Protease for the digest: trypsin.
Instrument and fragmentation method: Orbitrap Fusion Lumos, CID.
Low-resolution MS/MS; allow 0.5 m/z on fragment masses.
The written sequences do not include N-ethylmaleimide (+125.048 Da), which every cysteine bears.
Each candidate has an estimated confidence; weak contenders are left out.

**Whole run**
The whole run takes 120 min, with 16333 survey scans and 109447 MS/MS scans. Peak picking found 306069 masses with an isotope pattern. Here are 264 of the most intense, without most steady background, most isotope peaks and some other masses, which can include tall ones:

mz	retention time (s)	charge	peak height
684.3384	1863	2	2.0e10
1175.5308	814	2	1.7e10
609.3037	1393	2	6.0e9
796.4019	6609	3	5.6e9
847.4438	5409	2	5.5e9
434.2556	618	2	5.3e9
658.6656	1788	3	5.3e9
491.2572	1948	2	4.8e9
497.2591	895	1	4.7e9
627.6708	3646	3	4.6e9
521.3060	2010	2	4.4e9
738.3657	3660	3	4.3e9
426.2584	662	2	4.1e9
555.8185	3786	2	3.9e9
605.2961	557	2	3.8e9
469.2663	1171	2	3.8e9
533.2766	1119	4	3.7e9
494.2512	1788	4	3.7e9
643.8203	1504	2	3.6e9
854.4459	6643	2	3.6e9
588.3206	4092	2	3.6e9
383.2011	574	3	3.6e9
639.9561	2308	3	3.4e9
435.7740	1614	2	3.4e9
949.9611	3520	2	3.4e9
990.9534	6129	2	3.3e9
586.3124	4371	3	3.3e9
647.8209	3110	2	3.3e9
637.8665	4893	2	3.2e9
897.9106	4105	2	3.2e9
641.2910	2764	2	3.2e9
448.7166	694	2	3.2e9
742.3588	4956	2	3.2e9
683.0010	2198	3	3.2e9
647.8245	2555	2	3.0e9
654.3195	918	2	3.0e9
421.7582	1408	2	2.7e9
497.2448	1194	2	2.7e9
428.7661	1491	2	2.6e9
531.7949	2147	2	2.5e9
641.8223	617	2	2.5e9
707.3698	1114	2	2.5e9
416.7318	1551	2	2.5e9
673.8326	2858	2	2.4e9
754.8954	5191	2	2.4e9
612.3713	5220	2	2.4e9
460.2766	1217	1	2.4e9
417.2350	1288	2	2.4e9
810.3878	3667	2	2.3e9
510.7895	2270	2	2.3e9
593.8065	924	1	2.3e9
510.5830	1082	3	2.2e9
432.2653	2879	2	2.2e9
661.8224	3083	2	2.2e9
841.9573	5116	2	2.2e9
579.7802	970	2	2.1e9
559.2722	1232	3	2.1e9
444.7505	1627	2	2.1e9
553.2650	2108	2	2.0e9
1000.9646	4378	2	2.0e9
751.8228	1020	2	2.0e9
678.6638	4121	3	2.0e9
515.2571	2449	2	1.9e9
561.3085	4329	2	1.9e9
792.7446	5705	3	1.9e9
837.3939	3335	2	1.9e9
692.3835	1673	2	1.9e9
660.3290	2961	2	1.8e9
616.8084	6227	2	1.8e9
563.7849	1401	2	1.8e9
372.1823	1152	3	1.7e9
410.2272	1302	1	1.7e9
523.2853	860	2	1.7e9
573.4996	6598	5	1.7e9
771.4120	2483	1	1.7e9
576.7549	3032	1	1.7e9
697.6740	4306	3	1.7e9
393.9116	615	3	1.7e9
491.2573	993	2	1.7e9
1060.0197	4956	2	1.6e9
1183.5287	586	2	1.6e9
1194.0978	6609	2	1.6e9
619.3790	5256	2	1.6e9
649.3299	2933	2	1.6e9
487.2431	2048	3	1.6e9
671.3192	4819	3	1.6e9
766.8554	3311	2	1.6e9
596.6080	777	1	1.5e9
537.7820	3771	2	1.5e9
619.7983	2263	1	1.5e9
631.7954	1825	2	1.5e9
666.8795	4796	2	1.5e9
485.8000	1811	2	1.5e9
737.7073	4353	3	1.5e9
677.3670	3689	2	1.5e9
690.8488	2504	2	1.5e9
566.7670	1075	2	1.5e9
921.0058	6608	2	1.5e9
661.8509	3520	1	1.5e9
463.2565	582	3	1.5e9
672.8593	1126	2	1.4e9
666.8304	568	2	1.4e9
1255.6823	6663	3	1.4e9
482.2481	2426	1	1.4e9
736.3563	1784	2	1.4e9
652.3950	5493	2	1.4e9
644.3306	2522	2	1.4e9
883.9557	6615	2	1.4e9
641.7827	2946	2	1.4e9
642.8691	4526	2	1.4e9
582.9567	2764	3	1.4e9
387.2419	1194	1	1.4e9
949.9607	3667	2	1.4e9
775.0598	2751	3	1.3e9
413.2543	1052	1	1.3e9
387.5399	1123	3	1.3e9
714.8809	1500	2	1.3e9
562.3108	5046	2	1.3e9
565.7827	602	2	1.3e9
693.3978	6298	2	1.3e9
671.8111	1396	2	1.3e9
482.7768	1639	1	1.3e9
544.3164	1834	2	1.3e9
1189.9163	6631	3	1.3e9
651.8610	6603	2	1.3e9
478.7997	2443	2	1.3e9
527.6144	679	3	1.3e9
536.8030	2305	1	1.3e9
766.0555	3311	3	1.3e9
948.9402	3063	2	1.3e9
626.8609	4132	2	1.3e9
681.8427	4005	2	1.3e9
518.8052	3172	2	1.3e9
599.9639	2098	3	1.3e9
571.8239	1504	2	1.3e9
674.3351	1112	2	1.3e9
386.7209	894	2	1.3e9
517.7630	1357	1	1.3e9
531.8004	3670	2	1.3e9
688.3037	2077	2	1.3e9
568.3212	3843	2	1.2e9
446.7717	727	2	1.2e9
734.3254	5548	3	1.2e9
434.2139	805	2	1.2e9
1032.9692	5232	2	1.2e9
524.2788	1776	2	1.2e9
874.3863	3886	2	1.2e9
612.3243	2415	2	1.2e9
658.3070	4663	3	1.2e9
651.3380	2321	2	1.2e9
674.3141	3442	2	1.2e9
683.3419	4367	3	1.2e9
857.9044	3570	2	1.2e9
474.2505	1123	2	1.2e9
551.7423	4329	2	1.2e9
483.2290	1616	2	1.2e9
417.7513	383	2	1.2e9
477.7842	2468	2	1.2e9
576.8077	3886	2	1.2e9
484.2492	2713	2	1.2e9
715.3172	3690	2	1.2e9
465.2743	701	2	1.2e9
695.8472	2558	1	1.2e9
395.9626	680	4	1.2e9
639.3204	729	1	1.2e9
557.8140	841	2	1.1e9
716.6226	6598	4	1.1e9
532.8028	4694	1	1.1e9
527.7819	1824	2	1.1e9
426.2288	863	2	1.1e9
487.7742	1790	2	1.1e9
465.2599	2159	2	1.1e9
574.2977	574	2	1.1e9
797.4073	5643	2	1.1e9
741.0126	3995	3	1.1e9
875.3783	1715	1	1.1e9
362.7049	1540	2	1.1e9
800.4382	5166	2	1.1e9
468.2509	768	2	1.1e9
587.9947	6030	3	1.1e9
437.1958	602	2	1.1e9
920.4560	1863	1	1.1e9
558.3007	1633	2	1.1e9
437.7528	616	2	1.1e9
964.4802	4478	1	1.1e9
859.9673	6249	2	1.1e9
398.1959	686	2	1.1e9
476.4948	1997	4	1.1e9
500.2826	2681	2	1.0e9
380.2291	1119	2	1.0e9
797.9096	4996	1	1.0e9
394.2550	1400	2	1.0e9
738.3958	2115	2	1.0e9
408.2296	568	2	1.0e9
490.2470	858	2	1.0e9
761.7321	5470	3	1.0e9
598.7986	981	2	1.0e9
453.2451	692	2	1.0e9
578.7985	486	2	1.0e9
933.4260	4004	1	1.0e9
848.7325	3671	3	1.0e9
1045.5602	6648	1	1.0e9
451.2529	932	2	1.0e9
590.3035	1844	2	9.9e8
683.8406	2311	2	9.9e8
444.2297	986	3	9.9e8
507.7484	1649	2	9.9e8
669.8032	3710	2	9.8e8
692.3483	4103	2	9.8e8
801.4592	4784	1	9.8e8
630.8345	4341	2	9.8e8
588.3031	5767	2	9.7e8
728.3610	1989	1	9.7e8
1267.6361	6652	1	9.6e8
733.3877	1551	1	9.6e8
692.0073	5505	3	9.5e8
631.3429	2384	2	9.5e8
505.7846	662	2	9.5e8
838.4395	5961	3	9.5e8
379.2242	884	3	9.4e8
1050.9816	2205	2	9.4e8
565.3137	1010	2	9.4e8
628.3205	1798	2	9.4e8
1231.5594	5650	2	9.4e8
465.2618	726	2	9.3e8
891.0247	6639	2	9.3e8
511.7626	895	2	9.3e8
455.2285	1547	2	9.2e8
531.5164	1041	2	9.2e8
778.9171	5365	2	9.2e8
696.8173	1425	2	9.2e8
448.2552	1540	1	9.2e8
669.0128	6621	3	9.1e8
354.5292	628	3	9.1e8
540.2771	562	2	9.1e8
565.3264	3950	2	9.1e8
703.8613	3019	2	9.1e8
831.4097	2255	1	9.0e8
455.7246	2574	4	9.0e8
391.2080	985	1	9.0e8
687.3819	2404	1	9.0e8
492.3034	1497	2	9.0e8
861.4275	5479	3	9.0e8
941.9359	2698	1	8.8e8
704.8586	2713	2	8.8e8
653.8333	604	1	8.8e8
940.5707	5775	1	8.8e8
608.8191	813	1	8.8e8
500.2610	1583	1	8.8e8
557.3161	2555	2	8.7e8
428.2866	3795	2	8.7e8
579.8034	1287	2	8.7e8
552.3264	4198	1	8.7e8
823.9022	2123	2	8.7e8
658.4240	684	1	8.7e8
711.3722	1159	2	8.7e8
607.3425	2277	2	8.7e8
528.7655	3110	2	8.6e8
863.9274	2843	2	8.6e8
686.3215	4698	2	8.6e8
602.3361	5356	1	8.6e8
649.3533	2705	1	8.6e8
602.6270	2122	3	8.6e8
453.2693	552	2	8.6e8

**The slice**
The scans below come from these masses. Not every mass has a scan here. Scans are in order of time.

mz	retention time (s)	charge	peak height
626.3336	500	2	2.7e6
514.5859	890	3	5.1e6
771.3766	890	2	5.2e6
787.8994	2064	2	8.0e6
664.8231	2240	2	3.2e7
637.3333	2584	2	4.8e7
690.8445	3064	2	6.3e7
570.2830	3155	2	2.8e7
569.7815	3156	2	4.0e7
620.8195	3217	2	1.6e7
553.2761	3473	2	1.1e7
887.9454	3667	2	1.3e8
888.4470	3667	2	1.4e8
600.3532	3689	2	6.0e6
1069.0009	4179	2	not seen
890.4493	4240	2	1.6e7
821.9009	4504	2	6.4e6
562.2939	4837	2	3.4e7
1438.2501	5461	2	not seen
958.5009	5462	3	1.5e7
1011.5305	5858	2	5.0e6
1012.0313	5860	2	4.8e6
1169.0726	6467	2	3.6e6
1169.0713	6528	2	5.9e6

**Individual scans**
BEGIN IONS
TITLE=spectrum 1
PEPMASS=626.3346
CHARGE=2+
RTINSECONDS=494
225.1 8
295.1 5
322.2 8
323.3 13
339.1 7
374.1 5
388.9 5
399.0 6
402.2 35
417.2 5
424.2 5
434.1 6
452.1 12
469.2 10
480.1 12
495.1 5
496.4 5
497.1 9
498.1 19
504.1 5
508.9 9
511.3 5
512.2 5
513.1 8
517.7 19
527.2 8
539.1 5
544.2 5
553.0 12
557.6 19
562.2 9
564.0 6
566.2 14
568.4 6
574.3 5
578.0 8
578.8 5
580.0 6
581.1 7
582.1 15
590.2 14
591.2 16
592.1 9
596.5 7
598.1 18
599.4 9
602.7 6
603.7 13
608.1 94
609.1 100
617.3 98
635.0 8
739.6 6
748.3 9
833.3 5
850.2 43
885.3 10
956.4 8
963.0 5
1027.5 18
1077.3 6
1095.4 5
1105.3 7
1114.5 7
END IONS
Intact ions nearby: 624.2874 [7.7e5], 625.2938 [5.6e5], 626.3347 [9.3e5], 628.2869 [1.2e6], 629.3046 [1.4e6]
Candidate: HSAAHLFAQAAK
Est. probability: 95%
Peaks accounted for:
225.1 → b_2
339.1 → a_4
417.2 → y_4
504.1 → b_5
517.7 → b_10(2+)
748.3 → y_7
885.3 → y_8
956.4 → y_9
1027.5 → y_10
1105.3 → b_11
1114.5 → y_11

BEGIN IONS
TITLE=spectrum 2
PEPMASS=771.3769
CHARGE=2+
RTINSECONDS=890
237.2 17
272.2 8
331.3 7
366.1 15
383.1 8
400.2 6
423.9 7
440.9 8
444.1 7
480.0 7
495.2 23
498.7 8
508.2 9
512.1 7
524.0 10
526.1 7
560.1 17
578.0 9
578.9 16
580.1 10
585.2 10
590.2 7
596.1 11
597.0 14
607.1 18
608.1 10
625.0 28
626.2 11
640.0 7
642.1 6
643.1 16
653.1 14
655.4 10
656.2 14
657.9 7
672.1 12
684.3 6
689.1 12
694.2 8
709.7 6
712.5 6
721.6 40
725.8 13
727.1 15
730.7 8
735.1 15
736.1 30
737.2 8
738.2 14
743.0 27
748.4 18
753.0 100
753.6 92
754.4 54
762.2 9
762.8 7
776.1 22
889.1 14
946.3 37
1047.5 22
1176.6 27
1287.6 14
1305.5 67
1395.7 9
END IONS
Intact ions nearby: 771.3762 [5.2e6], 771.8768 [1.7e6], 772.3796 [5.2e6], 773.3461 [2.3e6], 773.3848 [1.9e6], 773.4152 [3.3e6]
Candidate: VHEETGISENDIAK
Est. probability: 99%
Peaks accounted for:
237.2 → b_2
331.3 → y_3
366.1 → b_3
495.2 → b_4
560.1 → y_5
578.0 → b_5-H2O
596.1 → b_5
625.0 → a_6
653.1 → b_6
689.1 → y_6
721.6 → y_13(2+)
738.2 → a_7
748.4 → b_7-H2O
762.2 → precursor-H2O(2+)
776.1 → y_7
889.1 → y_8
946.3 → y_9
1047.5 → y_10
1176.6 → y_11
1287.6 → y_12-H2O
1305.5 → y_12
1395.7 → b_13

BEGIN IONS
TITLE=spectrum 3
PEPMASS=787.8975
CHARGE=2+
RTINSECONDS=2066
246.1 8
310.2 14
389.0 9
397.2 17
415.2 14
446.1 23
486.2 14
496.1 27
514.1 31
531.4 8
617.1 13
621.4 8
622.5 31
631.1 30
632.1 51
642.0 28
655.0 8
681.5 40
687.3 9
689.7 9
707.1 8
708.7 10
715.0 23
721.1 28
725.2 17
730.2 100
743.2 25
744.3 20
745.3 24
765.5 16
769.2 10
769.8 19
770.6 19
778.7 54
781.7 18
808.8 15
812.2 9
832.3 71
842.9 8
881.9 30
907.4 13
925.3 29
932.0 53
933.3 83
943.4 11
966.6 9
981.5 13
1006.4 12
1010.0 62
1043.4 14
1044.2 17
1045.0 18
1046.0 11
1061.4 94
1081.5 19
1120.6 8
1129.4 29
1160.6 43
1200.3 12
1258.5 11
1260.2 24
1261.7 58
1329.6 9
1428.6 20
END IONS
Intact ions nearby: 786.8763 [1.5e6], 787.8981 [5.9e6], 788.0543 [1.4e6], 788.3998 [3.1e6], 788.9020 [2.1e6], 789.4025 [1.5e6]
Candidate: SPETVQTSLGEAEVK
Est. probability: 99%
Peaks accounted for:
246.1 → y_2
397.2 → b_4-H2O
415.2 → b_4
446.1 → y_4
496.1 → b_5-H2O
514.1 → b_5
531.4 → y_10(2+)
632.1 → y_6
725.2 → b_7-H2O
743.2 → b_7
745.3 → y_7
778.7 → precursor-H2O(2+)
812.2 → b_8-H2O
832.3 → y_8
925.3 → b_9-H2O
933.3 → y_9
943.4 → b_9
1043.4 → y_10-H2O
1061.4 → y_10
1129.4 → b_11
1160.6 → y_11
1200.3 → b_12
1261.7 → y_12
1329.6 → b_13
1428.6 → b_14

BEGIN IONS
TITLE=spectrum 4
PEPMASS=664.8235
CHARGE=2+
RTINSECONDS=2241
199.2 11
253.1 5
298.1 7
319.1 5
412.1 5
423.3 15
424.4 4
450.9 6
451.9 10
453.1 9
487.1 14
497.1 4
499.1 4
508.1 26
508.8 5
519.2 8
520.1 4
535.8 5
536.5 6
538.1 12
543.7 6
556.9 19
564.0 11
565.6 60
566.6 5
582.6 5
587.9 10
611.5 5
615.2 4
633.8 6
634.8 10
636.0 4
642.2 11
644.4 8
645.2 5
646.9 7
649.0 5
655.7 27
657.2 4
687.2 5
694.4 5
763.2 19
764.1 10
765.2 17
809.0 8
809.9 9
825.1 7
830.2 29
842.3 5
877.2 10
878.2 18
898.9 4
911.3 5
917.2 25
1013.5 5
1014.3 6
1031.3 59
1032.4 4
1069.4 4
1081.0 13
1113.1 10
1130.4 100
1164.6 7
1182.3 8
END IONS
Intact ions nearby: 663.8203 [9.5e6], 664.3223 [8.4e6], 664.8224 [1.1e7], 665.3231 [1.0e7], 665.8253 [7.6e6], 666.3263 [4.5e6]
Candidate: VVVNSYEDFEK
Est. probability: 99%
Peaks accounted for:
199.2 → b_2
298.1 → b_3
412.1 → b_4
423.3 → y_3
424.4 → y_3 isotope
499.1 → b_5
538.1 → y_4
565.6 → y_9(2+)
615.2 → y_10(2+)
644.4 → b_6-H2O
655.7 → precursor-H2O(2+)
830.2 → y_6
917.2 → y_7
1014.3 → y_8-NH3
1031.3 → y_8
1032.4 → y_8 isotope
1130.4 → y_9
1182.3 → b_10

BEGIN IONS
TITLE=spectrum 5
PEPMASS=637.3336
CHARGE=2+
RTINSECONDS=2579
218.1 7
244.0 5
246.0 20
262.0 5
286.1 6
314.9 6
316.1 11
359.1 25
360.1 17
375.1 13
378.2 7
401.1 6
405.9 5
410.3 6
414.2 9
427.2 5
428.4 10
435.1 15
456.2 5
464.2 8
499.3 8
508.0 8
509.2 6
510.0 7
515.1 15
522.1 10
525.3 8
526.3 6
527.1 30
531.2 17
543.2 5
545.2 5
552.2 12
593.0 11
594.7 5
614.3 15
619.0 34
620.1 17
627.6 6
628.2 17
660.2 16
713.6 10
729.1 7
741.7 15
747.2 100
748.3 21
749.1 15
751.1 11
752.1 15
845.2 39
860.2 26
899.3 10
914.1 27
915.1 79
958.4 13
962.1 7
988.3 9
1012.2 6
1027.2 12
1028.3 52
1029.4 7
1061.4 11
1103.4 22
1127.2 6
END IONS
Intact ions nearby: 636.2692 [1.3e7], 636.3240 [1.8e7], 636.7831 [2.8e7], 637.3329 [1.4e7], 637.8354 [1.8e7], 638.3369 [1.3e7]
Candidate: VADQISDAVLDK
Est. probability: 99%
Peaks accounted for:
244.0 → y_2-H2O
262.0 → y_2
286.1 → b_3
375.1 → y_3
414.2 → b_4
456.2 → y_4-H2O
499.3 → a_5
510.0 → b_5-NH3
527.1 → b_5
545.2 → y_5
552.2 → y_10(2+)
614.3 → b_6
628.2 → precursor-H2O(2+)
660.2 → y_6
747.2 → y_7
748.3 → y_7 isotope
860.2 → y_8
899.3 → b_9
988.3 → y_9
1012.2 → b_10
1103.4 → y_10

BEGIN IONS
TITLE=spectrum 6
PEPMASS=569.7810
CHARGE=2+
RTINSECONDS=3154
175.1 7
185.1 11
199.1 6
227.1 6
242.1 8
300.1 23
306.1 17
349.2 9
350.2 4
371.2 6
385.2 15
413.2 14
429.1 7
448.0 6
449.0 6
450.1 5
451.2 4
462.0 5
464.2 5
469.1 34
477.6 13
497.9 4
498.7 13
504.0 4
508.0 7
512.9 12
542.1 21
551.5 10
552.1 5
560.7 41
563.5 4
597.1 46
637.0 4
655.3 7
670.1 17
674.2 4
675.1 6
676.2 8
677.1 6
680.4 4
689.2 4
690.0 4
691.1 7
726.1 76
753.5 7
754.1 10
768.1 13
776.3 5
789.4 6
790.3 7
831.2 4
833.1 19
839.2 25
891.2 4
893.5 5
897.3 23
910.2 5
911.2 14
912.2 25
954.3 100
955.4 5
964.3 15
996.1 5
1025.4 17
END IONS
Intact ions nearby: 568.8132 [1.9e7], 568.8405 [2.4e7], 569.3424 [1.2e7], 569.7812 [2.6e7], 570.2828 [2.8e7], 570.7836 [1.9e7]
Candidate: IADLEQYMR
Est. probability: 99%
Peaks accounted for:
175.1 → y_1
185.1 → b_2
300.1 → b_3
306.1 → y_2
385.2 → a_4
413.2 → b_4
469.1 → y_3
477.6 → y_7(2+)
542.1 → b_5
560.7 → precursor-H2O(2+)
597.1 → y_4
670.1 → b_6
726.1 → y_5
833.1 → b_7
839.2 → y_6
954.3 → y_7
955.4 → y_7 isotope
964.3 → b_8
1025.4 → y_8

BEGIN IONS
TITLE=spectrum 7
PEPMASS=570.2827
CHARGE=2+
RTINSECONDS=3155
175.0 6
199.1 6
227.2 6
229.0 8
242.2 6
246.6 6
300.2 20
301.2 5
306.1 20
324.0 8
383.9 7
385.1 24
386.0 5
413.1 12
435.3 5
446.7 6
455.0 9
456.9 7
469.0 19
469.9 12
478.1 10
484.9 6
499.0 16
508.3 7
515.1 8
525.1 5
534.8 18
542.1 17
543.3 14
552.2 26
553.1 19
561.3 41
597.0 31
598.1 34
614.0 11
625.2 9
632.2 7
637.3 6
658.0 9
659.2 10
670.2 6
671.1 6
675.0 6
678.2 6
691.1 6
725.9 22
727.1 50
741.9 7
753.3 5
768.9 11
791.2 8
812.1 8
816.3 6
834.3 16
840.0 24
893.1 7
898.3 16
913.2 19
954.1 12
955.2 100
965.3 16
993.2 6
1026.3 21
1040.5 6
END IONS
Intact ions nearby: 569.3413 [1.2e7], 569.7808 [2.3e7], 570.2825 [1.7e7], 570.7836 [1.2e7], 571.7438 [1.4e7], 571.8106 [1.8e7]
Candidate: IADLEQYMR picked at isotope +1
Est. probability: 98%
Peaks accounted for:
175.0 → y_1
300.2 → b_3
306.1 → y_2
385.1 → a_4
413.1 → b_4
469.0 → y_3
542.1 → b_5
597.0 → y_4
670.2 → b_6
816.3 → b_7-NH3
954.1 → y_7

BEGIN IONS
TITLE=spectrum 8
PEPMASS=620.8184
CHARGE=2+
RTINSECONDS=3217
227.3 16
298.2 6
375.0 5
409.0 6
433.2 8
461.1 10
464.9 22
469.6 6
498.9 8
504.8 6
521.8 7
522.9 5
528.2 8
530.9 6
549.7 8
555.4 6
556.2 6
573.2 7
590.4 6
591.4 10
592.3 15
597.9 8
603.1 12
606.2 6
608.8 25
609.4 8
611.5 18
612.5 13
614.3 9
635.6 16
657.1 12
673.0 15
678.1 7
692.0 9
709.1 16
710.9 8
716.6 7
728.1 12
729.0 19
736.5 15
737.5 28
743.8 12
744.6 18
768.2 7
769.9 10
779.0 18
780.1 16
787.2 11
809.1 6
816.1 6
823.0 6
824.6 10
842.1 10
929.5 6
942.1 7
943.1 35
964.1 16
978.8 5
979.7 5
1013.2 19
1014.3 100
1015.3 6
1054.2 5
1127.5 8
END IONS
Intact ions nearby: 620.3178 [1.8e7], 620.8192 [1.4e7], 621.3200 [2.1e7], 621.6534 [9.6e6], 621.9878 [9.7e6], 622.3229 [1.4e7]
Candidate: ILAYSGLMEDK picked at isotope +1
Est. probability: 85%
Peaks accounted for:
227.3 → b_2
298.2 → b_3
433.2 → a_4
461.1 → b_4
611.5 → precursor-H2O(2+)
692.0 → y_6
1013.2 → y_9

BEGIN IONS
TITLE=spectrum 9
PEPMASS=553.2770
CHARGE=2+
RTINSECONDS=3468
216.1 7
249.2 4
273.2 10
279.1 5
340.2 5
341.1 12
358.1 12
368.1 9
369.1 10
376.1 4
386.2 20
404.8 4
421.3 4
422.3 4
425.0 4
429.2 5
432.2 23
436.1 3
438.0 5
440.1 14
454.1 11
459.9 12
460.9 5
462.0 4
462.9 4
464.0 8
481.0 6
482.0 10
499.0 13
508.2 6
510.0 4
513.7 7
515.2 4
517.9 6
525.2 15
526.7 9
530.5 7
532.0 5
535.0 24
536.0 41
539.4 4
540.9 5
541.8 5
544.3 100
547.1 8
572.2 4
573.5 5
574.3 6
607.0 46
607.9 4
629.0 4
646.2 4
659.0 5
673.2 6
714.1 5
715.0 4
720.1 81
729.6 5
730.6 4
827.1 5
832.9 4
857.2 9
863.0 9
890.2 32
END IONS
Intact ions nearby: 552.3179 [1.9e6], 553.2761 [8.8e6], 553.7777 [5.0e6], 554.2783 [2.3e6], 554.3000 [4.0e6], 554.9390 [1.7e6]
Candidate: TNGILFCGR
Est. probability: 95%
Peaks accounted for:
216.1 → b_2
368.1 → b_4-H2O
369.1 → b_4-NH3
386.2 → b_4
459.9 → y_3
481.0 → b_5-H2O
482.0 → b_5-NH3
499.0 → b_5
544.3 → precursor-H2O(2+)
607.0 → y_4
607.9 → y_4 isotope
646.2 → b_6
720.1 → y_5
857.2 → b_7-NH3
890.2 → y_7

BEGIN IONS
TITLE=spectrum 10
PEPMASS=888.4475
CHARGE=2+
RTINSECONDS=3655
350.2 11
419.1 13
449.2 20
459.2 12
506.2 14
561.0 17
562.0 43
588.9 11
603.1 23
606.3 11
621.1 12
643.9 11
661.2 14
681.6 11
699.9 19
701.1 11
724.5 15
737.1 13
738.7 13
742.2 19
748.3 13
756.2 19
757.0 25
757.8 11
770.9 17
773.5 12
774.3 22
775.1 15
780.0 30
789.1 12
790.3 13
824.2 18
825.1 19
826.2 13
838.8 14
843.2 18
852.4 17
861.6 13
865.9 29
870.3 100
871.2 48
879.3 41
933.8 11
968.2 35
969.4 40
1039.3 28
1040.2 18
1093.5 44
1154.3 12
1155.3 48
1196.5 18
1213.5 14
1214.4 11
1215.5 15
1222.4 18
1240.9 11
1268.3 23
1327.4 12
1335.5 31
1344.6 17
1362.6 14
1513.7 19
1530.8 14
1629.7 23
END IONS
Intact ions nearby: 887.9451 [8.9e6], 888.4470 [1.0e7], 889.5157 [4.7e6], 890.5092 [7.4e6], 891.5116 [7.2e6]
Candidate: VYSGTLDAGSYVLNTSK picked at isotope +1
Est. probability: 99%
Peaks accounted for:
350.2 → b_3
449.2 → y_4
562.0 → y_5
603.1 → b_6-H2O
621.1 → b_6
661.2 → y_6
757.0 → y_15(2+)
789.1 → b_8-H2O
824.2 → y_7
968.2 → y_9
1039.3 → y_10
1040.2 → y_10 isotope
1154.3 → y_11
1213.5 → b_12
1214.4 → b_12 isotope

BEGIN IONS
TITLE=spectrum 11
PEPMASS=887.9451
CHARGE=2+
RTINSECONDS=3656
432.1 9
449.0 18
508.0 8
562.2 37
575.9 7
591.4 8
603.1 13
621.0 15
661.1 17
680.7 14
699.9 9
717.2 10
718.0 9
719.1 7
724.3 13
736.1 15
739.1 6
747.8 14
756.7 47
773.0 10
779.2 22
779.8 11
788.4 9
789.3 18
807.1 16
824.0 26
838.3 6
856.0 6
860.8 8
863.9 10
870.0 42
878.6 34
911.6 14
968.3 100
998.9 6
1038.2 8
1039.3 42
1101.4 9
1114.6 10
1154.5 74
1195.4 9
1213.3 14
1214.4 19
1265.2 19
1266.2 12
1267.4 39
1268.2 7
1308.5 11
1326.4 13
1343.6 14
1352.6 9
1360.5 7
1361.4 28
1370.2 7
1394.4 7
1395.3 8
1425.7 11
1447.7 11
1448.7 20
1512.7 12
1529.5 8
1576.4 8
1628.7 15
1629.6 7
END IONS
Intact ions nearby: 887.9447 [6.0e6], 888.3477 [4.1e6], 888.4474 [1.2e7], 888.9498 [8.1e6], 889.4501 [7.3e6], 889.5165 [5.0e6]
Candidate: VYSGTLDAGSYVLNTSK
Est. probability: 99%
Peaks accounted for:
432.1 → y_4-NH3
449.0 → y_4
508.0 → b_5
562.2 → y_5
603.1 → b_6-H2O
621.0 → b_6
661.1 → y_6
736.1 → b_7
756.7 → y_15(2+)
779.2 → a_8
789.3 → b_8-H2O
807.1 → b_8
824.0 → y_7
838.3 → y_16(2+)
878.6 → precursor-H2O(2+)
968.3 → y_9
1039.3 → y_10
1154.5 → y_11
1195.4 → b_12-H2O
1213.3 → b_12
1267.4 → y_12
1268.2 → y_12 isotope
1308.5 → b_13-H2O
1326.4 → b_13
1425.7 → y_14
1512.7 → y_15
1628.7 → b_16
1629.6 → b_16 isotope

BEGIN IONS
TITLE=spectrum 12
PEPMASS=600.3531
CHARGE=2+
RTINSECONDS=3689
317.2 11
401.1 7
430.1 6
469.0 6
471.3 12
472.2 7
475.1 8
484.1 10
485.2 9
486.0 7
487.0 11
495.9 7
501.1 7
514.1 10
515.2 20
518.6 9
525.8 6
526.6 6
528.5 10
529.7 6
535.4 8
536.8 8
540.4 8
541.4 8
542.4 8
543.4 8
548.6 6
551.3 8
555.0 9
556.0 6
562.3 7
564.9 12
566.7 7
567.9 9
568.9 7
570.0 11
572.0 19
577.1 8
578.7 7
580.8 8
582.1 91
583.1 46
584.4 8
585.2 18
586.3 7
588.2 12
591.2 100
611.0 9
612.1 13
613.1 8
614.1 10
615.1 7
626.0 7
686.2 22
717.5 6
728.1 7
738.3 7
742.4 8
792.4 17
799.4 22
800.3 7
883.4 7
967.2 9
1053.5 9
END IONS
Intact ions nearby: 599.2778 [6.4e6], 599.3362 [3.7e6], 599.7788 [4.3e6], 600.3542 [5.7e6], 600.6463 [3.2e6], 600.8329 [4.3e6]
Candidate: VATEIANAIGLK
Est. probability: 99%
Peaks accounted for:
317.2 → y_3
401.1 → b_4
430.1 → y_4
484.1 → y_5-NH3
501.1 → y_5
514.1 → b_5
515.2 → y_10(2+)
585.2 → b_6
586.3 → b_6 isotope
591.2 → precursor-H2O(2+)
686.2 → y_7
799.4 → y_8
800.3 → y_8 isotope
883.4 → b_9
1053.5 → b_11

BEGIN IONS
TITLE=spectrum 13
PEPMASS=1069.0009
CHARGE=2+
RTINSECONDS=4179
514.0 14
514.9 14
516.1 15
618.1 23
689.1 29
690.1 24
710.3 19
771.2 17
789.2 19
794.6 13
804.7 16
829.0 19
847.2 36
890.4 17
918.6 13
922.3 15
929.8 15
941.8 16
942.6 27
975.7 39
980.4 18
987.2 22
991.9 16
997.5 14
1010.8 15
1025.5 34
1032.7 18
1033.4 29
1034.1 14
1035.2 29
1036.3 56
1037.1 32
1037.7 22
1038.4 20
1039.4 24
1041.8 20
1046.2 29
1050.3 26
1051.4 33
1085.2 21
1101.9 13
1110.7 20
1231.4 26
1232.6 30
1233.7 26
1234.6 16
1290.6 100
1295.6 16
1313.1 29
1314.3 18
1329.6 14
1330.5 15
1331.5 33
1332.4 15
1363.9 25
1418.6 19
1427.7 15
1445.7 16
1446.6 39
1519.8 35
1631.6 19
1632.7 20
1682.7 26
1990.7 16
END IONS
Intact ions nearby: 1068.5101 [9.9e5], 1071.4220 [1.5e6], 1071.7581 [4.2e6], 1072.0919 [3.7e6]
Candidate: DAHMYTQPQLEIYADDVK
Est. probability: 90%
Peaks accounted for:
618.1 → b_5
710.3 → y_6
847.2 → b_7
975.7 → y_16(2+)
1290.6 → y_11
1418.6 → y_12
1427.7 → b_12
1519.8 → y_13
1682.7 → y_14
1990.7 → b_17

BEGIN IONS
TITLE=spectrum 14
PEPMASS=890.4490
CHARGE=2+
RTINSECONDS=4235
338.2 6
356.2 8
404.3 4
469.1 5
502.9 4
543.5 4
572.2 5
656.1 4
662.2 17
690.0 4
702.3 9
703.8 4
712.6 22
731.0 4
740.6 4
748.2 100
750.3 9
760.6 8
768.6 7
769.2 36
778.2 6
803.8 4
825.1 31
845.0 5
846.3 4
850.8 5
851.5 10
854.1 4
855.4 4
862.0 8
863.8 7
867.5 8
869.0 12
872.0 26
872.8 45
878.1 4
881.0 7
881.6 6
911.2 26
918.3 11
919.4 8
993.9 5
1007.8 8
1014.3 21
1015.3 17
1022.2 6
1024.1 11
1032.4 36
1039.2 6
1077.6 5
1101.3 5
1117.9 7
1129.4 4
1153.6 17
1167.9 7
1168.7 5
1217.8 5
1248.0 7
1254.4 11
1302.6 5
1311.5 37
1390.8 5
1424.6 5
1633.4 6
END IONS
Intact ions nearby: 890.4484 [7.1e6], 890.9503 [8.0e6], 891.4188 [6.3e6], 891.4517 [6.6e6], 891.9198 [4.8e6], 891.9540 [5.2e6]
Candidate: EILLGTNQYPNFNEK
Est. probability: 99%
Peaks accounted for:
338.2 → b_3-H2O
356.2 → b_3
469.1 → b_4
656.1 → y_11(2+)
712.6 → y_12(2+)
748.2 → y_6
769.2 → y_13(2+)
869.0 → b_8
911.2 → y_7
1014.3 → b_9-H2O
1022.2 → y_8-NH3
1032.4 → b_9
1129.4 → b_10
1153.6 → y_9
1254.4 → y_10
1311.5 → y_11
1390.8 → b_12
1424.6 → y_12

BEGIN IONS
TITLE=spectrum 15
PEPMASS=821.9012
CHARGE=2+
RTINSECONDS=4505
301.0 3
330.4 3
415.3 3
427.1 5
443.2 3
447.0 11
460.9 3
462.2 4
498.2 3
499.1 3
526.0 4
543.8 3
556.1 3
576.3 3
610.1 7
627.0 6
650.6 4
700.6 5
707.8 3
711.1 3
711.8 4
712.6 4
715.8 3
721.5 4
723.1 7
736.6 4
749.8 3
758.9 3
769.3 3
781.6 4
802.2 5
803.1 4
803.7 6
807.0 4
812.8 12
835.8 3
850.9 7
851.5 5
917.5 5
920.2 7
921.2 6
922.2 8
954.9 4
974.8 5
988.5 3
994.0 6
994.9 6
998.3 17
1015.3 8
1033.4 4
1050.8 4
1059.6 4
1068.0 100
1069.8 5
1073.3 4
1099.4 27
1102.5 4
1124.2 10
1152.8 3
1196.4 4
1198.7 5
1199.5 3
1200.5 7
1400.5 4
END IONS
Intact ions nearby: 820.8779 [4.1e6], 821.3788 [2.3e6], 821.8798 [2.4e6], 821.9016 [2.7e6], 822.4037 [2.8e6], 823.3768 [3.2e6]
Candidate: ELSDVTFQLYGDGAK
Est. probability: 99%
Peaks accounted for:
427.1 → b_4-H2O
447.0 → y_5
526.0 → b_5-H2O
610.1 → y_6
627.0 → b_6-H2O
723.1 → y_7
812.8 → precursor-H2O(2+)
920.2 → b_8
998.3 → y_9
1015.3 → b_9-H2O
1033.4 → b_9
1099.4 → y_10
1196.4 → b_10
1400.5 → y_13

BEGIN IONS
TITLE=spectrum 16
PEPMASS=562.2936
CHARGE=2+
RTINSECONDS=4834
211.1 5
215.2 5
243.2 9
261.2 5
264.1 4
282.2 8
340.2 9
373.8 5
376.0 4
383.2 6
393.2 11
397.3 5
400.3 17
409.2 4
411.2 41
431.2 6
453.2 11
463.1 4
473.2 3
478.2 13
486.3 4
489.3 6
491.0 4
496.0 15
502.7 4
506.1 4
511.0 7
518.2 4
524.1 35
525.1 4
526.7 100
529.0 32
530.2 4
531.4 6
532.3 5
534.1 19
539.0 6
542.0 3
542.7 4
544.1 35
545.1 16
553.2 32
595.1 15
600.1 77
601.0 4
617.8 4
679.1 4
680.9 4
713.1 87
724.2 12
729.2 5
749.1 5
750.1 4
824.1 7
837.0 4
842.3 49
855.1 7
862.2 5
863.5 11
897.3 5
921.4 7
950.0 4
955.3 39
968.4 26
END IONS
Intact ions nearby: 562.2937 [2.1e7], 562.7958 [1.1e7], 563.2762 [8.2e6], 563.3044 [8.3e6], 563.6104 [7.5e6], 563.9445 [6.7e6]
Candidate: APLELAEMLH
Est. probability: 99%
Peaks accounted for:
264.1 → b_3-H2O
282.2 → b_3
393.2 → b_4-H2O
400.3 → y_3
411.2 → b_4
478.2 → y_8(2+)
506.1 → b_5-H2O
524.1 → b_5
525.1 → b_5 isotope
526.7 → y_9(2+)
529.0 → y_4
530.2 → y_4 isotope
553.2 → precursor-H2O(2+)
595.1 → b_6
600.1 → y_5
601.0 → y_5 isotope
713.1 → y_6
724.2 → b_7
824.1 → y_7-H2O
842.3 → y_7
955.3 → y_8
968.4 → b_9

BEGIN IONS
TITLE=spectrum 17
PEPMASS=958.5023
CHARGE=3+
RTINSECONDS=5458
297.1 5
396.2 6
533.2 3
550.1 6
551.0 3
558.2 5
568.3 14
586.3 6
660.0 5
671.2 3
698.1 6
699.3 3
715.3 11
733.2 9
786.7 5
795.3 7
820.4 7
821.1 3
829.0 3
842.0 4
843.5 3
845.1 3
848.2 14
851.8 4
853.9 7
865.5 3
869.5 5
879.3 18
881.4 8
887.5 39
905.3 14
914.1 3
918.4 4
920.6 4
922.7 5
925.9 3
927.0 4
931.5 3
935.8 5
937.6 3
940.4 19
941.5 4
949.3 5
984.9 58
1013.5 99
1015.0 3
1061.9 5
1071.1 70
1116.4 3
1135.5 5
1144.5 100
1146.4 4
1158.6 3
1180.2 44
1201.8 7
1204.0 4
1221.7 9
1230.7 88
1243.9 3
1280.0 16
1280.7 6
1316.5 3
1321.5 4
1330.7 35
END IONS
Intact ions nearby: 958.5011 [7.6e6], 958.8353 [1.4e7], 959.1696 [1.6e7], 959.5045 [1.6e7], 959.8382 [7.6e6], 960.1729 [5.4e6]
Candidate: NVTVTAFDGPNPAGNVGVQINHISPINK
Est. probability: 99%
Peaks accounted for:
396.2 → b_4-H2O
558.2 → y_5
568.3 → b_6-H2O
586.3 → b_6
715.3 → b_7-H2O
733.2 → b_7
795.3 → y_15(2+)
848.2 → b_8
879.3 → y_17(2+)
881.4 → y_26-H2O(3+)
887.5 → y_26(3+)
905.3 → b_9
984.9 → y_19(2+)
1013.5 → y_20(2+)
1071.1 → y_21(2+)
1116.4 → b_11
1144.5 → y_22(2+)
1158.6 → b_23(2+)
1180.2 → y_23(2+)
1221.7 → y_24-H2O(2+)
1230.7 → y_24(2+)
1280.0 → y_25(2+)
1330.7 → y_26(2+)

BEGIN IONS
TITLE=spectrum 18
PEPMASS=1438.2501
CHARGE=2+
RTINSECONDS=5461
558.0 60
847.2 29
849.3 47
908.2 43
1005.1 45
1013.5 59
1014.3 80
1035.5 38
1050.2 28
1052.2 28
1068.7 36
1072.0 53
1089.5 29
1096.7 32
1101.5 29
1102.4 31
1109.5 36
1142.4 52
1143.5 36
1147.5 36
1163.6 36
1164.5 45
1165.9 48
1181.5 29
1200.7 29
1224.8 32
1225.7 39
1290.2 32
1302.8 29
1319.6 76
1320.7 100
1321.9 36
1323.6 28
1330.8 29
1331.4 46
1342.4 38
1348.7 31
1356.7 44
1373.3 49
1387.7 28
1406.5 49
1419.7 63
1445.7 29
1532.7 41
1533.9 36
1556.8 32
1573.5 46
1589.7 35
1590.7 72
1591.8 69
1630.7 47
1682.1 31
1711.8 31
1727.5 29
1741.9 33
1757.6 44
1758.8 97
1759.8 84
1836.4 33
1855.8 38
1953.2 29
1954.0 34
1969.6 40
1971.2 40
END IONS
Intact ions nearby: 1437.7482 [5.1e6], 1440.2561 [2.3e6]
Candidate: NVTVTAFDGPNPAGNVGVQINHISPINK picked at isotope +2
Est. probability: 70%
Not ruled out: N[Deamidated]VTVTAFDGPNPAGNVGVQINHISPINK picked at isotope +1 (15%)
Fragments explained for the leading candidate:
558.0 → y_5
1013.5 → y_20(2+)
1035.5 → y_9
1163.6 → y_10
1319.6 → y_12
1323.6 → b_14-H2O
1330.8 → y_26(2+)
1532.7 → y_14
1533.9 → y_14 isotope
1589.7 → y_15
1757.6 → y_17

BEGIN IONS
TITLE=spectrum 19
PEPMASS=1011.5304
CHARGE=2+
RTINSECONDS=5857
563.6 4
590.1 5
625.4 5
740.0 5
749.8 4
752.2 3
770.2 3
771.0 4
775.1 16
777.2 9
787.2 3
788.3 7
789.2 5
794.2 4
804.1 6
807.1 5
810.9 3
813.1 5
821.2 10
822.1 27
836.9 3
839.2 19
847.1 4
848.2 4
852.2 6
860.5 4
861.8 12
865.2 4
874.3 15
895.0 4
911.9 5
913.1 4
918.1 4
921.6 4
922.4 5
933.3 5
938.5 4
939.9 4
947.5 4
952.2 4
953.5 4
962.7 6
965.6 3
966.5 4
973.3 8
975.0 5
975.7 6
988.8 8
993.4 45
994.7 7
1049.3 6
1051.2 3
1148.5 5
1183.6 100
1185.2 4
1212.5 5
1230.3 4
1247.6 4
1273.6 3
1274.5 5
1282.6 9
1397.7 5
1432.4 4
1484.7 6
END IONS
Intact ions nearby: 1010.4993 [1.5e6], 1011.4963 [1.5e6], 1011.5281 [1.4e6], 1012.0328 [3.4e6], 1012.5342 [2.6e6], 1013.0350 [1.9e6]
Candidate: FYLNSDVPIVVNASQEVK
Est. probability: 99%
Peaks accounted for:
590.1 → y_5
740.0 → b_6
775.1 → y_7
821.2 → b_7-H2O
822.1 → b_7-NH3
839.2 → b_7
874.3 → y_8
973.3 → y_9
1049.3 → b_9
1148.5 → b_10
1183.6 → y_11
1247.6 → b_11
1282.6 → y_12
1397.7 → y_13
1484.7 → y_14

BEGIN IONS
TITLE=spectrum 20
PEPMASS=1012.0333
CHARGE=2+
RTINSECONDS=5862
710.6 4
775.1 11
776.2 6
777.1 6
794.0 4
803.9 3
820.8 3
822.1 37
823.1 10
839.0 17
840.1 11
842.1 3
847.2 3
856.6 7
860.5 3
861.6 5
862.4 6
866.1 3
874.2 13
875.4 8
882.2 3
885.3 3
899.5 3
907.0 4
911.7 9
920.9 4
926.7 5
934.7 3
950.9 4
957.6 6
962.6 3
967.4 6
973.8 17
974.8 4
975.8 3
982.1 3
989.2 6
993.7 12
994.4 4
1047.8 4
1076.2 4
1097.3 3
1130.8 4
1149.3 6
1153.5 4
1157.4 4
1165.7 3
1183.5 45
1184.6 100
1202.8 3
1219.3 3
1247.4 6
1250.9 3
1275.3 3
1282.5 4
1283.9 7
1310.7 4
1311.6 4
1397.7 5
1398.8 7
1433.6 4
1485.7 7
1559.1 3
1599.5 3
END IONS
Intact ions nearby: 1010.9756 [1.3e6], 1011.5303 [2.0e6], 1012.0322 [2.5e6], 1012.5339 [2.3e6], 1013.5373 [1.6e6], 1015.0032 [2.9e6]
Candidate: FYLNSDVPIVVNASQEVK picked at isotope +1
Est. probability: 50%
Peaks accounted for:
775.1 → y_7
776.2 → y_7 isotope
822.1 → b_7-NH3
823.1 → b_7-NH3 isotope
839.0 → b_7
840.1 → b_7 isotope
874.2 → y_8
875.4 → y_8 isotope
1183.5 → y_11
1247.4 → b_11
1282.5 → y_12

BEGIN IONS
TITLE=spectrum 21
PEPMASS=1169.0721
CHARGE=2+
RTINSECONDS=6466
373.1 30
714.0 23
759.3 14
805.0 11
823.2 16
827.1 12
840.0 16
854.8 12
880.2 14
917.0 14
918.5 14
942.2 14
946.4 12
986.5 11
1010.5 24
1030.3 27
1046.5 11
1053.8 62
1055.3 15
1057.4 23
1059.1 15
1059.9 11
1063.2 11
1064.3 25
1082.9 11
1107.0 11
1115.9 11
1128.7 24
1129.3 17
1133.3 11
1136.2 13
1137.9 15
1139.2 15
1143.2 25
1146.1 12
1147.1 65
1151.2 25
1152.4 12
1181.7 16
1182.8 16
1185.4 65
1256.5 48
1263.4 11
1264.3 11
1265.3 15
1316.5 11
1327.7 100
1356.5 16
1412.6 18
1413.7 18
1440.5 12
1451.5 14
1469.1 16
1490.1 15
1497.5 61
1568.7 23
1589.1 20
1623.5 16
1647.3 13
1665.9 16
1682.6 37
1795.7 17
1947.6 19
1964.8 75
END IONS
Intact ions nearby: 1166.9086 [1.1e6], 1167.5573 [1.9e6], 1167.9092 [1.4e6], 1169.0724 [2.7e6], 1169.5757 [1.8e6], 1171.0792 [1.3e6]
Candidate: NAGDIALNAGIAAGADDICIPEK
Est. probability: 99%
Peaks accounted for:
373.1 → y_3
823.2 → b_9-NH3
880.2 → b_10-NH3
942.2 → y_7
1010.5 → b_11
1057.4 → y_8
1064.3 → b_12-NH3
1128.7 → y_9
1185.4 → y_10
1256.5 → y_11
1263.4 → b_15-NH3
1327.7 → y_12
1440.5 → y_13
1497.5 → y_14
1568.7 → y_15
1682.6 → y_16
1795.7 → y_17
1964.8 → b_20

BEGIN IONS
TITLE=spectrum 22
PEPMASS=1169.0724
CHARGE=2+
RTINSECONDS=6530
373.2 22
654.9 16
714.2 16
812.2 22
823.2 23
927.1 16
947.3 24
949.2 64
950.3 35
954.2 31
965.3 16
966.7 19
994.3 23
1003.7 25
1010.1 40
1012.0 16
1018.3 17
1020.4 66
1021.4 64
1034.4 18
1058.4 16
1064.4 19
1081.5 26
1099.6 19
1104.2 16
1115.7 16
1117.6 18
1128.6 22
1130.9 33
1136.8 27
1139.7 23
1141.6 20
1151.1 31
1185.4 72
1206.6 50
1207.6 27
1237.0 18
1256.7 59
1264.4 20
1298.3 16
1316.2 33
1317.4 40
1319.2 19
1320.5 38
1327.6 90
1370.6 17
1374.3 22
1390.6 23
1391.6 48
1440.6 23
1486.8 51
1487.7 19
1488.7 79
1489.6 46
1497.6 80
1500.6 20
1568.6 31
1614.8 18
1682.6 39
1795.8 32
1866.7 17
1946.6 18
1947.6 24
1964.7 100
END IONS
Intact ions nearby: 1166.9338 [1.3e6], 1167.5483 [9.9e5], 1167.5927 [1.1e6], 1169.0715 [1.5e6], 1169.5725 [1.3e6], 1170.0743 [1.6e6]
Same precursor as scan 21. The peaks in common include that scan's y_10, y_11, y_12, y_13, y_14, y_15, y_16 and y_17.
Candidate: NAGDIALNAGIAAGADDICIPEK
Est. probability: 99%
Peaks accounted for:
373.2 → y_3
714.2 → y_5
812.2 → a_9
823.2 → b_9-NH3
1010.1 → b_11
1064.4 → b_12-NH3
1081.5 → b_12
1128.6 → y_9
1185.4 → y_10
1256.7 → y_11
1327.6 → y_12
1440.6 → y_13
1497.6 → y_14
1568.6 → y_15
1682.6 → y_16
1795.8 → y_17
1866.7 → y_18
1946.6 → b_20-H2O
1964.7 → b_20

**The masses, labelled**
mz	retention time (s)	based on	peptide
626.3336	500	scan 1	HSAAHLFAQAAK
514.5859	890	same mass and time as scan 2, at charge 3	VHEETGISENDIAK
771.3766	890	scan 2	VHEETGISENDIAK
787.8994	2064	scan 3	SPETVQTSLGEAEVK
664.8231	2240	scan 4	VVVNSYEDFEK
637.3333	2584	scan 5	VADQISDAVLDK
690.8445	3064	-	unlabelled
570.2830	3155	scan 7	IADLEQYMR picked at isotope +1
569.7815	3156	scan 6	IADLEQYMR
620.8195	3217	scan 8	ILAYSGLMEDK picked at isotope +1
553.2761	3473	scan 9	TNGILFCGR
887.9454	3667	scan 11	VYSGTLDAGSYVLNTSK
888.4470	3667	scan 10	VYSGTLDAGSYVLNTSK picked at isotope +1
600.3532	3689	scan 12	VATEIANAIGLK
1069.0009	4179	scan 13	DAHMYTQPQLEIYADDVK
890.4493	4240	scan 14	EILLGTNQYPNFNEK
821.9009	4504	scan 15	ELSDVTFQLYGDGAK
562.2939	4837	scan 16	APLELAEMLH
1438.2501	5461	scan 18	NVTVTAFDGPNPAGNVGVQINHISPINK picked at isotope +2 (uncertain)
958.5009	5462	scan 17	NVTVTAFDGPNPAGNVGVQINHISPINK
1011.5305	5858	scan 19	FYLNSDVPIVVNASQEVK
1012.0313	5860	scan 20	FYLNSDVPIVVNASQEVK picked at isotope +1 (only a guess)
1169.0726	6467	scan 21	NAGDIALNAGIAAGADDICIPEK
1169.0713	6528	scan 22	NAGDIALNAGIAAGADDICIPEK